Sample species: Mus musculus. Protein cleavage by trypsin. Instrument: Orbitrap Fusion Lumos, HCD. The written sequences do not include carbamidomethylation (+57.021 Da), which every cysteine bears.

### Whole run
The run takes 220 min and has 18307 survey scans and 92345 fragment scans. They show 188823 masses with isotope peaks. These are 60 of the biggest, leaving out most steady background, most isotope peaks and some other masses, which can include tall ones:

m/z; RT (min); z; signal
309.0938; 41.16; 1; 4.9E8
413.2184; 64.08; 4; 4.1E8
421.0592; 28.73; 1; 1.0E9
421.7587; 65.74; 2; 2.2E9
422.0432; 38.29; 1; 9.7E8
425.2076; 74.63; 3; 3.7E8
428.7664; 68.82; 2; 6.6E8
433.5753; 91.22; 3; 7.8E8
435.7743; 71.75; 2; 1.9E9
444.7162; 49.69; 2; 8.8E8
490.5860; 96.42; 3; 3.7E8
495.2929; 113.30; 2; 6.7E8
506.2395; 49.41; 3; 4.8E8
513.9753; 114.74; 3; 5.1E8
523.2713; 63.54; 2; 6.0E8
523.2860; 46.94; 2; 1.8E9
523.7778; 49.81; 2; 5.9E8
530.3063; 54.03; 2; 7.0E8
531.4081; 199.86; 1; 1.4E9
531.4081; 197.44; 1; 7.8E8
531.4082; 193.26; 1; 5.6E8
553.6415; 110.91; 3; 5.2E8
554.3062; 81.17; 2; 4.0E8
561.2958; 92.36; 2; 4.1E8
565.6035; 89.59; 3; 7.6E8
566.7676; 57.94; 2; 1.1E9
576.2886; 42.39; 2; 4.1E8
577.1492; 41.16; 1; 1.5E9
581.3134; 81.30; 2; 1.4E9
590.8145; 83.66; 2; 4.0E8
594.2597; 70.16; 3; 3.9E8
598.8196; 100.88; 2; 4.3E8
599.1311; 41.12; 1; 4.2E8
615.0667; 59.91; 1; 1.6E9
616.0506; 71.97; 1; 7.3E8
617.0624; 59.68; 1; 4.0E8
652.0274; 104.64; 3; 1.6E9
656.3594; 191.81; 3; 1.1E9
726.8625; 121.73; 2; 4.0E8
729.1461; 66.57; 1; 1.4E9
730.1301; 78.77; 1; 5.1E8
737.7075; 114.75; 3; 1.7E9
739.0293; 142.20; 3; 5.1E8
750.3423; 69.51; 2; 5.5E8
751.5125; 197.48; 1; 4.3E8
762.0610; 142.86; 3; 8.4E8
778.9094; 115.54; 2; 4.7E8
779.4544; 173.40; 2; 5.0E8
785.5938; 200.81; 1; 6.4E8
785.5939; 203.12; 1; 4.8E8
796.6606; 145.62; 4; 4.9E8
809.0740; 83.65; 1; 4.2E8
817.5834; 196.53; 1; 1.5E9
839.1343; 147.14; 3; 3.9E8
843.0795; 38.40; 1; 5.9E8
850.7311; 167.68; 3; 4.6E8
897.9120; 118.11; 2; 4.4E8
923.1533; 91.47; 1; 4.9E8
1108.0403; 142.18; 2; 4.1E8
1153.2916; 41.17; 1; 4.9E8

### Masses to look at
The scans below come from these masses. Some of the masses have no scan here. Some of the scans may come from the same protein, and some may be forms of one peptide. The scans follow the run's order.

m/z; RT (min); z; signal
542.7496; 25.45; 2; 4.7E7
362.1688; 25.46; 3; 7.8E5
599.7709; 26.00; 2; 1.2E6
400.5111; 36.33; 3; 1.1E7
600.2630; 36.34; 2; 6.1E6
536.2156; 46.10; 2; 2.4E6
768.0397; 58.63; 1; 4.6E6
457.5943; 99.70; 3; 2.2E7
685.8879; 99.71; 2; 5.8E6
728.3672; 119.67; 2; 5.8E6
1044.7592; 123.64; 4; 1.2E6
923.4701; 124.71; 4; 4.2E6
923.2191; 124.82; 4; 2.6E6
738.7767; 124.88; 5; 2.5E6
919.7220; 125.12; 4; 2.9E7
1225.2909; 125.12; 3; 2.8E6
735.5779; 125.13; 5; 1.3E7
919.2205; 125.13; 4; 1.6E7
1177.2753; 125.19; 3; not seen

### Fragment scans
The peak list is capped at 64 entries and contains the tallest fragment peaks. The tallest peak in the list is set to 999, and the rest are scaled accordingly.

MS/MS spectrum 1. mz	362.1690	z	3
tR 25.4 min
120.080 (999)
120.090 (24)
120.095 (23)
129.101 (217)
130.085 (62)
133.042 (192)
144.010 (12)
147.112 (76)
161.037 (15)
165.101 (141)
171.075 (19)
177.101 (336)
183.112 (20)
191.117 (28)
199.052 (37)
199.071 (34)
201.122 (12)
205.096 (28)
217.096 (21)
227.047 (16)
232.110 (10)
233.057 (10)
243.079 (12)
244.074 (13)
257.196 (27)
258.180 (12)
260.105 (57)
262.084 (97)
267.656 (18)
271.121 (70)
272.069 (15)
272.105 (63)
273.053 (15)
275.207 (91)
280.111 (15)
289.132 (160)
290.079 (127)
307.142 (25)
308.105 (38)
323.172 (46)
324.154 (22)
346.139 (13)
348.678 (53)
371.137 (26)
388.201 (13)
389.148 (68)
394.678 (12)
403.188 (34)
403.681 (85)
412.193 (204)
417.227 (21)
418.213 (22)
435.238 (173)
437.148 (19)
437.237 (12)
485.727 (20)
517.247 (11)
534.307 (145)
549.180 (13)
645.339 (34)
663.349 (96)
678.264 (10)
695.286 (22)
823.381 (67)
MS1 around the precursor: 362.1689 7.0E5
Fragment matches: 120.080 imm. F, 129.101 y1-H2O, 130.085 y1-NH3, 133.042 imm. C(cam), 147.112 y1, 177.101 int. GF-CO, 205.096 int. GF, 232.110 int. VC-CO, 257.196 y2-H2O, 258.180 y2-NH3, 260.105 int. VC, 262.084 int. CE-CO, 267.656 y4++, 272.069 int. CE-H2O, 275.207 y2, 280.111 int. FC-CO, 289.132 int. CK, 290.079 int. CE, 308.105 int. FC, 323.172 y5-H2O++, 324.154 y7+++, 371.137 int. CEV-H2O, 388.201 int. VCK, 389.148 int. CEV, 403.188 y6-H2O++, 403.681 y6-NH3++, 412.193 y6++, 417.227 y3-H2O, 418.213 y3-NH3, 435.238 y3, 437.148 int. FCE, 485.727 y7++, 517.247 int. EVCK, 534.307 y4, 549.180 int. CEVC, 645.339 y5-H2O, 663.349 y5, 823.381 y6
Proposed peptides:
  GGFCEVCKK - 0.99

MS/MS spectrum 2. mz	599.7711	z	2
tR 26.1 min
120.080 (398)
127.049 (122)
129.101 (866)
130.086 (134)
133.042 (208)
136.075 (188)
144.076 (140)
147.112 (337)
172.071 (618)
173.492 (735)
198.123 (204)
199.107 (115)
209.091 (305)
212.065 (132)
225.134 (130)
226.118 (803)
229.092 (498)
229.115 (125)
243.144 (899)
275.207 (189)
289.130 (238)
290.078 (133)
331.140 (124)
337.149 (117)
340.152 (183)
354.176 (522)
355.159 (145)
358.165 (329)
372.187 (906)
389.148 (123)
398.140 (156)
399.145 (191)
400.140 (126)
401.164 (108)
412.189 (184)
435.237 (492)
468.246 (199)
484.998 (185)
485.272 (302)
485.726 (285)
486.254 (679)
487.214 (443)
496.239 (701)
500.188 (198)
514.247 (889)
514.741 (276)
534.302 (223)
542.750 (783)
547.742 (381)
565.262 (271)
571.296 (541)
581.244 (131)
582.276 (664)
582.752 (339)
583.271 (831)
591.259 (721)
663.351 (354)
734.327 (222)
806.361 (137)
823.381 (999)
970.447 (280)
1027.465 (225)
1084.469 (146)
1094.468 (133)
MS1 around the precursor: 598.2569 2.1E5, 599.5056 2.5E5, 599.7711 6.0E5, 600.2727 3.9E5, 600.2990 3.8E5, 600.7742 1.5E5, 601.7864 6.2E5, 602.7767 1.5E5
Against scan 1, this peptide measures about 114.04 Da heavier. Shared peaks include scan 1's y1, y2, y3, y4, y5, y6, y6++ and y7++.
Fragment matches: 120.080 imm. F, 129.101 y1-H2O, 130.086 y1-NH3, 133.042 imm. C(cam), 144.076 a2, 147.112 y1, 172.071 b2, 212.065 b3-NH3, 229.092 b3, 275.207 y2, 389.148 int. CEV, 412.189 y6++, 435.237 y3, 485.726 y7++, 514.247 y8++, 534.302 y4, 542.750 y9++, 591.259 precursor-NH3++, 663.351 y5, 806.361 y6-NH3, 823.381 y6, 970.447 y7, 1027.465 y8
Proposed peptides:
  NGGFCEVCKK - 0.99

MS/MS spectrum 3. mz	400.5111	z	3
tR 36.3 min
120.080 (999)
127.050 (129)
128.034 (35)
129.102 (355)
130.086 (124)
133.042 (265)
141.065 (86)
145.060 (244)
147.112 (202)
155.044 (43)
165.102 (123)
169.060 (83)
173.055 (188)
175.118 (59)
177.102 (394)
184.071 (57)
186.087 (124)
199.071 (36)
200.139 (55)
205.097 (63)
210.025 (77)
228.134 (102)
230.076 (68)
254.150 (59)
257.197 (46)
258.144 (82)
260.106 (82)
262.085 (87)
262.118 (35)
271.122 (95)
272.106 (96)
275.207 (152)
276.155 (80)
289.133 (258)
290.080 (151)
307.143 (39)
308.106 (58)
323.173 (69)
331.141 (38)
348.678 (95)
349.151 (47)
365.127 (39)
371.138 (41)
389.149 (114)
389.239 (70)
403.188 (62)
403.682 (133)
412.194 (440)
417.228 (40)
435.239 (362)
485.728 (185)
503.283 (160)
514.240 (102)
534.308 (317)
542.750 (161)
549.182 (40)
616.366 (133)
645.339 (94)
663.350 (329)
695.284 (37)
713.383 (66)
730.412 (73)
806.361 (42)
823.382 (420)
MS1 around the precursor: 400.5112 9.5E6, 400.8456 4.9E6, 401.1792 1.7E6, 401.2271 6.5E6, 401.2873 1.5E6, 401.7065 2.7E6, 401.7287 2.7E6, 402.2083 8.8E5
Relative to scan 2, this peptide measures about 0.98 Da heavier. The peaks in common include that scan's y3, y4, y5, y6, y6++, y7++, y8++ and y9++. Shifted by that mass: that scan's b2 to 173.055, b3 to 230.076.
Fragment matches: 120.080 imm. F, 129.102 y1-H2O, 130.086 y1-NH3, 133.042 imm. C(cam), 145.060 a2, 147.112 y1, 155.044 b2-H2O, 173.055 b2, 177.102 int. GF-CO, 205.097 int. GF, 230.076 b3, 257.197 y2-H2O, 260.106 int. VC, 262.085 int. CE-CO, 262.118 int. GGF, 275.207 y2, 289.133 int. CK, 290.080 int. CE, 308.106 int. FC, 323.173 y5-H2O++, 365.127 int. GFC, 371.138 int. CEV-H2O, 389.149 int. CEV, 403.188 y6-H2O++, 403.682 y6-NH3++, 412.194 y6++, 417.228 y3-H2O, 435.239 y3, 485.728 y7++, 514.240 y8++, 534.308 y4, 542.750 y9++, 549.182 int. CEVC, 645.339 y5-H2O, 663.350 y5, 806.361 y6-NH3, 823.382 y6
Proposed peptides:
  N(+0.98)GGFCEVCKK - 0.99

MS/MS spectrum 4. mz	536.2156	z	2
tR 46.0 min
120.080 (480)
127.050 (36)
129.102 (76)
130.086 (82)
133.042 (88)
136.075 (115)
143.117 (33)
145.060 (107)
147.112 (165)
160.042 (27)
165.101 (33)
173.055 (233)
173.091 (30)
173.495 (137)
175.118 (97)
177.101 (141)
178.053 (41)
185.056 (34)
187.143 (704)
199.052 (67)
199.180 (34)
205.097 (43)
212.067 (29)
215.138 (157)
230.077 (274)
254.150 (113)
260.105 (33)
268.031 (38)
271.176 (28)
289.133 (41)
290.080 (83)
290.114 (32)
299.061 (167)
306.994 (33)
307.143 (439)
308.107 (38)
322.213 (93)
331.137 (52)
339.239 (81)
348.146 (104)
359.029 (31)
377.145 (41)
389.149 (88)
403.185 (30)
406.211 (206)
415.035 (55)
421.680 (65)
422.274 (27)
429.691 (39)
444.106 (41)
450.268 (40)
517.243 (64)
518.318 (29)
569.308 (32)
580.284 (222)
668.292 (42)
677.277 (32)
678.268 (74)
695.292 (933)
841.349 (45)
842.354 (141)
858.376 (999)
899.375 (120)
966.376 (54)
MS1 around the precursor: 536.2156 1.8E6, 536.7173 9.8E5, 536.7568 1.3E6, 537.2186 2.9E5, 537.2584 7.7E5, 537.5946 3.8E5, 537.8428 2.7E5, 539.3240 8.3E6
Compared with scan 3, the neutral mass is about 128.09 Da lighter. The peaks in common include scan 3's b2, b3 and y1. Moved by the same mass, divided by the ion's charge: scan 3's y3 to 307.143 (y2 here), y4 to 406.211 (y3 here), y6++ to 348.146 (y5++ here), y7++ to 421.680 (y6++ here).
Fragment matches: 120.080 imm. F, 129.102 y1-H2O, 130.086 y1-NH3, 133.042 imm. C(cam), 145.060 a2, 147.112 y1, 173.055 b2, 177.101 int. GF-CO, 205.097 int. GF, 212.067 b3-H2O, 230.077 b3, 260.105 int. VC, 289.133 y2-H2O, 290.080 int. CE, 290.114 y2-NH3, 307.143 y2, 308.107 int. FC, 348.146 y5++, 377.145 b4, 389.149 int. CEV, 406.211 y3, 421.680 y6++, 517.243 y4-H2O, 677.277 y5-H2O, 842.354 y6, 899.375 y7
Proposed peptides:
  N(+0.98)GGFCEVCK - 0.99

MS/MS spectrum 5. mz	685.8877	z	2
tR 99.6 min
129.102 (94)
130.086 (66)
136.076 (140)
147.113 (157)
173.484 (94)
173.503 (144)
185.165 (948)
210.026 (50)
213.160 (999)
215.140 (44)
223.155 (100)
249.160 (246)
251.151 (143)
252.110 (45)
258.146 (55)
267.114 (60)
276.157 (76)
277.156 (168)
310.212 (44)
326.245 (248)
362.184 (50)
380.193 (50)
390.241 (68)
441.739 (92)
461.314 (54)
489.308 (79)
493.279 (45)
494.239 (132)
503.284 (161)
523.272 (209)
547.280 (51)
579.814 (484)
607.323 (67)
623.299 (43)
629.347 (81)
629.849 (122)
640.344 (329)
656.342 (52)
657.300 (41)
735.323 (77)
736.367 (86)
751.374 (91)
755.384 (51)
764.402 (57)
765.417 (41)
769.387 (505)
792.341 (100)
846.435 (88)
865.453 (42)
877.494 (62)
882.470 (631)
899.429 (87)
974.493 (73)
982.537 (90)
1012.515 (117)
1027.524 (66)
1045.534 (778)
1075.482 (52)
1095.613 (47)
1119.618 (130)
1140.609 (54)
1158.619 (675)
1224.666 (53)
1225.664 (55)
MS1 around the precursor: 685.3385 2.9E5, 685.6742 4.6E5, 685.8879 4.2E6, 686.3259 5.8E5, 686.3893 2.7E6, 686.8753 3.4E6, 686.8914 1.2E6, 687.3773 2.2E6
Fragment matches: 129.102 y1-H2O, 130.086 y1-NH3, 136.076 imm. Y, 147.113 y1, 185.165 a2, 213.160 b2, 249.160 int. LY-CO, 252.110 int. HN, 258.146 y2-H2O, 276.157 y2, 277.156 int. LY, 326.245 b3, 390.241 int. LYL, 441.739 y7++, 461.314 a4, 489.308 b4, 494.239 int. LEHN, 503.284 y4, 523.272 y8++, 579.814 y9++, 629.347 y10++, 629.849 y10++ isotope, 640.344 y5, 751.374 y6-H2O, 769.387 y6, 882.470 y7, 982.537 b8, 1027.524 y8-H2O, 1045.534 y8, 1095.613 b9, 1140.609 y9-H2O, 1158.619 y9, 1224.666 b10, 1225.664 b10 isotope
Proposed peptides:
  LVLYLEHNLEK - 0.99
Another precursor seems to contribute: HLEIIYAINQR/2 at m/z 685.38, with 251.151 b2, 380.193 b3, 493.279 b4, 764.402 y6, 877.494 y7, 1119.618 y9

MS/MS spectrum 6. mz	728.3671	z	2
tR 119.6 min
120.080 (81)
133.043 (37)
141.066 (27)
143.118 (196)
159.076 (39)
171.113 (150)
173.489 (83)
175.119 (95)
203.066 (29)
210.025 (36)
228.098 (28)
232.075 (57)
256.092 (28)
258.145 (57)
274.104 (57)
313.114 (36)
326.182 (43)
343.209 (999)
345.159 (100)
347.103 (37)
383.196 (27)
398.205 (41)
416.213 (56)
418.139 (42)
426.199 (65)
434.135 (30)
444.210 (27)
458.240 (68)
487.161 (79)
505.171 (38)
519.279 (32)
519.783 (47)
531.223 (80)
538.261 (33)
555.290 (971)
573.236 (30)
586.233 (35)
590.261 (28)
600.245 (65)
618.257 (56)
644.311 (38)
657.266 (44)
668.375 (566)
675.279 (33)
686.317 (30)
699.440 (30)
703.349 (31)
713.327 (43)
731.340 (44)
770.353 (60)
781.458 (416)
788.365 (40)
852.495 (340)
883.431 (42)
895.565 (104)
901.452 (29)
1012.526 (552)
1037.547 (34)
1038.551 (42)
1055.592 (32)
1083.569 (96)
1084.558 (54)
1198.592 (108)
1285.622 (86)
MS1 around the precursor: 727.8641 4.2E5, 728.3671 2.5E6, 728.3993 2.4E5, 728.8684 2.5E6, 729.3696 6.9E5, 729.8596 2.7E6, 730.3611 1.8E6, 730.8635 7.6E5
Fragment matches: 133.043 imm. C(cam), 143.118 a2, 171.113 b2, 175.119 y1, 203.066 int. SN(+0.98), 232.075 int. AC, 256.092 int. SN(+0.98)A-H2O, 258.145 b3, 274.104 int. SN(+0.98)A, 326.182 y3-NH3, 343.209 y3, 345.159 int. CAL, 347.103 int. N(+0.98)AC, 416.213 a5, 418.139 int. N(+0.98)ACA, 426.199 b5-H2O, 434.135 int. SN(+0.98)AC, 444.210 b5, 458.240 y4, 538.261 y5-NH3, 555.290 y5, 586.233 b6-H2O, 657.266 b7-H2O, 668.375 y6, 675.279 b7, 770.353 b8-H2O, 781.458 y7, 788.365 b8, 852.495 y8, 883.431 b9-H2O, 901.452 b9, 1012.526 y9, 1083.569 y10, 1198.592 y11, 1285.622 y12
Proposed peptides:
  GLSN(+0.98)ACALLPDPAR - 0.98

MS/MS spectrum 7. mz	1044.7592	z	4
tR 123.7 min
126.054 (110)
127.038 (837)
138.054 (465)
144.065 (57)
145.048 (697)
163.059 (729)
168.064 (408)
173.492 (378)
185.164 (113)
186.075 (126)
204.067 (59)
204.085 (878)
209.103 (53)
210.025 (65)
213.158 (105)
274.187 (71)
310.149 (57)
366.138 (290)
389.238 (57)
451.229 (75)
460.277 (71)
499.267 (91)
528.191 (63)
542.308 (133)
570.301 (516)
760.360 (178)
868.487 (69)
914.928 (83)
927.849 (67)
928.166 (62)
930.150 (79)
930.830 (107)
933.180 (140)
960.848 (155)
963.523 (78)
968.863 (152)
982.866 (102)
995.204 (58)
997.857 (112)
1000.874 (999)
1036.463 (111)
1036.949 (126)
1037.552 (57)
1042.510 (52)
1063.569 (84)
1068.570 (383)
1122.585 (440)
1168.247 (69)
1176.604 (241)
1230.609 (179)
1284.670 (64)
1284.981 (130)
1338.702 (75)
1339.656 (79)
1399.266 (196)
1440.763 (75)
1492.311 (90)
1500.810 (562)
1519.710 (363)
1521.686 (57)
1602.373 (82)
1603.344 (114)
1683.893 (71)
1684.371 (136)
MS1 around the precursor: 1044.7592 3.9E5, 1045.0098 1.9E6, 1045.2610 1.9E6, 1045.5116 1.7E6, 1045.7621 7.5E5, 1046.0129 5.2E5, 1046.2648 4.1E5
Fragment matches: no ion series assigned
Proposed peptides: unidentified

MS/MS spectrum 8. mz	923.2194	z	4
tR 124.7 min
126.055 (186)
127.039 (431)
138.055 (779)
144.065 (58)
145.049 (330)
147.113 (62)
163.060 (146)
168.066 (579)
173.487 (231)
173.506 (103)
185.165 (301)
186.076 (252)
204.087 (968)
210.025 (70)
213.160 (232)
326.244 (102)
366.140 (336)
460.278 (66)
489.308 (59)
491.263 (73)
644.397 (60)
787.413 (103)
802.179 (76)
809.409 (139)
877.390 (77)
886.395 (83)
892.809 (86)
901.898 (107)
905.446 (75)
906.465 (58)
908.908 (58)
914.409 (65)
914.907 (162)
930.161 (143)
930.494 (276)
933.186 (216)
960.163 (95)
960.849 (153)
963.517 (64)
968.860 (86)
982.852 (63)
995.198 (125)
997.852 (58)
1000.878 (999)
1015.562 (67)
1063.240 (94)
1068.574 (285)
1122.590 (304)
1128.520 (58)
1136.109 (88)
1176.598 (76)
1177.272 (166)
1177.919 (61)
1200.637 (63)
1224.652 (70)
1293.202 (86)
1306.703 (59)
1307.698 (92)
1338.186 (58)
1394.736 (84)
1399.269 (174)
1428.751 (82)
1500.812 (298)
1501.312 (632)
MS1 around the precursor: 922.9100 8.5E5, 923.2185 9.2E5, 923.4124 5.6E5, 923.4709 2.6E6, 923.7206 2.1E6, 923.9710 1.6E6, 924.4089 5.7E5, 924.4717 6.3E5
Fragment matches: 138.055 oxonium HexNAc fragment, 144.065 oxonium HexNAc fragment, 147.113 y1, 168.066 oxonium HexNAc-2H2O, 185.165 a2, 186.076 oxonium HexNAc-H2O, 204.087 oxonium HexNAc, 213.160 b2, 326.244 b3, 366.140 oxonium HexHexNAc, 460.278 y4, 489.308 b4, 644.397 y6, 933.186 Y0+++, 1000.878 Y1+++, 1015.562 y9, 1068.574 b18-H2O++, 1122.590 Y3+++, 1176.598 Y4+++, 1224.652 b10, 1293.202 y22++, 1399.269 Y0++, 1428.751 y13-NH3, 1500.812 Y1++, 1501.312 Y1++ isotope
Proposed peptides:
  LVLYLEHNLEKN(+892.32)STKEEILAALEK - 0.90

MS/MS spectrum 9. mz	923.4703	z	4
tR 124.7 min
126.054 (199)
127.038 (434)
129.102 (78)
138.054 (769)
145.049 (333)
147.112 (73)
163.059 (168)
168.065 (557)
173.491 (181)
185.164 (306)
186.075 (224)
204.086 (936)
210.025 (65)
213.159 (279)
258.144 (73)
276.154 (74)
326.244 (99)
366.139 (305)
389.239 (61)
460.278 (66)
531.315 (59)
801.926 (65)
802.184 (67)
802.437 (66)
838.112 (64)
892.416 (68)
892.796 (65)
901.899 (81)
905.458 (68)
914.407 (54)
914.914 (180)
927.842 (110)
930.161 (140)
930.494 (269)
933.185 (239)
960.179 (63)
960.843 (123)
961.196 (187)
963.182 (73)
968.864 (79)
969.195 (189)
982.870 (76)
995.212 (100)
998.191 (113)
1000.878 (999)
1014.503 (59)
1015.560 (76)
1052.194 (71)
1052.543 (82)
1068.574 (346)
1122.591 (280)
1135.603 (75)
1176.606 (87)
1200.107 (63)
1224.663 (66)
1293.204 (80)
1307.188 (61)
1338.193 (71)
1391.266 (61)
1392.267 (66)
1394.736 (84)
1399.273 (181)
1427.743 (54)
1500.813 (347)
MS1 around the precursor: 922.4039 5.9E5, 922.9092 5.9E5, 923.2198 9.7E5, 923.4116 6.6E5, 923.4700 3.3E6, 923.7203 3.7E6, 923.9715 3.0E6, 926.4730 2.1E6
Fragment matches: 129.102 y1-H2O, 138.054 oxonium HexNAc fragment, 147.112 y1, 168.065 oxonium HexNAc-2H2O, 185.164 a2, 186.075 oxonium HexNAc-H2O, 204.086 oxonium HexNAc, 213.159 b2, 258.144 y2-H2O, 276.154 y2, 326.244 b3, 366.139 oxonium HexHexNAc, 389.239 y3, 460.278 y4, 531.315 y5, 933.185 Y0+++, 1000.878 Y1+++, 1015.560 y9, 1068.574 b18-H2O++, 1122.591 Y3+++, 1176.606 Y4+++, 1224.663 b10, 1293.204 y22++, 1399.273 Y0++, 1500.813 Y1++
Proposed peptides:
  LVLYLEHNLEKN(+892.32)STKEEILAALEK as its M+1 isotope - 0.90

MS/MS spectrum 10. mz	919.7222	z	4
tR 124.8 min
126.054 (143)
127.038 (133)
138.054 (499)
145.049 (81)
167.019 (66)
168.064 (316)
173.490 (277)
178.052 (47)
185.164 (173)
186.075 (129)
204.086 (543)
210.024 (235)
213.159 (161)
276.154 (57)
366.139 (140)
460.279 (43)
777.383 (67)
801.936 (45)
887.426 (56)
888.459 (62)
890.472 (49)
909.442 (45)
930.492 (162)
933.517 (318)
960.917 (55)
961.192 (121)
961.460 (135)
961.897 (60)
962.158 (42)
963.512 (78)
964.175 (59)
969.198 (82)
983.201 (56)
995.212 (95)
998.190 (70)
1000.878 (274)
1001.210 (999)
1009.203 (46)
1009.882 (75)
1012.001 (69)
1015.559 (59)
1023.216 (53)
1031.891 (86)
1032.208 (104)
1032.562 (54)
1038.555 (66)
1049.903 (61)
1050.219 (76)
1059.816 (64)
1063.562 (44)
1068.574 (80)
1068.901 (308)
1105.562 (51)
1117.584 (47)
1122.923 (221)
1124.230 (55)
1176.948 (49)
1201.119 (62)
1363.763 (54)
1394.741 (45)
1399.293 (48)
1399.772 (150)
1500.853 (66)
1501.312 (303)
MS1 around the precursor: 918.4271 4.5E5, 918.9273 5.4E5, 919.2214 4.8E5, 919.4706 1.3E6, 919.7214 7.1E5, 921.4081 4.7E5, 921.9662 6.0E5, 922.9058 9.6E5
Fragment matches: no ion series assigned
Proposed peptides: no confident match

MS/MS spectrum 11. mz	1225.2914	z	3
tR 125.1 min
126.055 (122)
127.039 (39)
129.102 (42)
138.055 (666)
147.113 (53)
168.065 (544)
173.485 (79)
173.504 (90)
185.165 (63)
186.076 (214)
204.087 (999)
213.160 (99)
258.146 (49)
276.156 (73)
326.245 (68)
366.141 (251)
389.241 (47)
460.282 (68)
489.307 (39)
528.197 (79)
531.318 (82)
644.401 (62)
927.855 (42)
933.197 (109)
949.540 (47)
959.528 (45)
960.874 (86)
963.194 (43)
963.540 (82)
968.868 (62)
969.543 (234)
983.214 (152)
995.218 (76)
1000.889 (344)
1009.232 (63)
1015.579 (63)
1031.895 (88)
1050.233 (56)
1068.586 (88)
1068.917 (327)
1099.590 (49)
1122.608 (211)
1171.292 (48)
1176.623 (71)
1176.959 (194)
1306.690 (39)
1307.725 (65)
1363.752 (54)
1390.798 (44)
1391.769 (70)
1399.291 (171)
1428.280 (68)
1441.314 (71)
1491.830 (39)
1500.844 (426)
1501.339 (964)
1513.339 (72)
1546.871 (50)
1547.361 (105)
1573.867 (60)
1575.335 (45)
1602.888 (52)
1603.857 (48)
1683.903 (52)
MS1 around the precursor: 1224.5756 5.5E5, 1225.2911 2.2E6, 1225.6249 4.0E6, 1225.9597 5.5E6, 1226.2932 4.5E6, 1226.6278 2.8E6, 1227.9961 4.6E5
Fragment matches: 129.102 y1-H2O, 138.055 oxonium HexNAc fragment, 147.113 y1, 168.065 oxonium HexNAc-2H2O, 185.165 a2, 186.076 oxonium HexNAc-H2O, 204.087 oxonium HexNAc, 213.160 b2, 258.146 y2-H2O, 276.156 y2, 326.245 b3, 366.141 oxonium HexHexNAc, 389.241 y3, 460.282 y4, 489.307 b4, 528.197 oxonium Hex2HexNAc, 531.318 y5, 644.401 y6, 933.197 Y0+++, 1000.889 Y1+++, 1015.579 y9, 1068.586 b18-H2O++, 1122.608 Y3+++, 1176.623 Y4+++, 1176.959 Y4+++ isotope, 1399.291 Y0++, 1573.867 y14
Proposed peptides:
  LVLYLEHNLEKNSTKEEILAALEK, glycosylated (about 876 Da of glycan, composition uncertain) - 0.90

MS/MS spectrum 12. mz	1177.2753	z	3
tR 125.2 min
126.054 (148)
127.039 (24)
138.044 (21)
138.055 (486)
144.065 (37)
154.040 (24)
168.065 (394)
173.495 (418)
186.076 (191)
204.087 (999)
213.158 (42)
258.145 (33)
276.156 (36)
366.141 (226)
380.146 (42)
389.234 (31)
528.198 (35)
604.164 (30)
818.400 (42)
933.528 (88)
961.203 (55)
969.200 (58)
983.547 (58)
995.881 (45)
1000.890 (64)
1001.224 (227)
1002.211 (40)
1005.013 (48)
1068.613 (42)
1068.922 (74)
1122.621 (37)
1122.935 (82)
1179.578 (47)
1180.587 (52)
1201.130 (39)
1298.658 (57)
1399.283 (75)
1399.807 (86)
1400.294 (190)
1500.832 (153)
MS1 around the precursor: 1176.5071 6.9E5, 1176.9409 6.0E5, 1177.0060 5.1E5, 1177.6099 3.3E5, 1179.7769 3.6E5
Fragment matches: no ion series assigned
Proposed peptides: unidentified

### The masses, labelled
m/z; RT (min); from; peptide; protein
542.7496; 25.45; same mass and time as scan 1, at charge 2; GGFCEVCKK; Psap
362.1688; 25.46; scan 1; GGFCEVCKK; Psap
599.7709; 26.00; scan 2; NGGFCEVCKK; Psap
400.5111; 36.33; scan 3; N(+0.98)GGFCEVCKK; Psap
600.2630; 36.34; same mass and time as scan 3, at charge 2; N(+0.98)GGFCEVCKK; Psap
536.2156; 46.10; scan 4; N(+0.98)GGFCEVCK; Psap
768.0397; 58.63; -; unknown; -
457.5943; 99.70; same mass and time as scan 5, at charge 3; LVLYLEHNLEK; Psap
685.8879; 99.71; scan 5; LVLYLEHNLEK; Psap
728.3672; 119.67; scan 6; GLSN(+0.98)ACALLPDPAR; Psap
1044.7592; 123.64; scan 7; unknown; -
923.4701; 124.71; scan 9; LVLYLEHNLEKN(+892.32)STKEEILAALEK as its M+1 isotope; Psap
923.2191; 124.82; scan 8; LVLYLEHNLEKN(+892.32)STKEEILAALEK; Psap
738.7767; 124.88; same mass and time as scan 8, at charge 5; LVLYLEHNLEKN(+892.32)STKEEILAALEK; Psap
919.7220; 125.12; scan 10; unknown; -
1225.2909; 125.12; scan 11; LVLYLEHNLEKNSTKEEILAALEK with an N-glycan of about 876 Da, composition not settled; Psap
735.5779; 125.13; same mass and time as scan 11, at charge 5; LVLYLEHNLEKNSTKEEILAALEK carrying about 876 Da of N-glycan of unsettled composition; Psap
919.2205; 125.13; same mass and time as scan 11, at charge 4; LVLYLEHNLEKNSTKEEILAALEK plus an N-glycan near 876 Da; its composition is open; Psap
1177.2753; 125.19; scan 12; unknown; -

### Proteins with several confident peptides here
- Scans 1, 2, 3, 4, 5, 6, 8, 9 and 11: 6 peptides of Prosaposin (Psap, Q61207). These scans cover residues 343-356 and 438-471 of its 557 residues.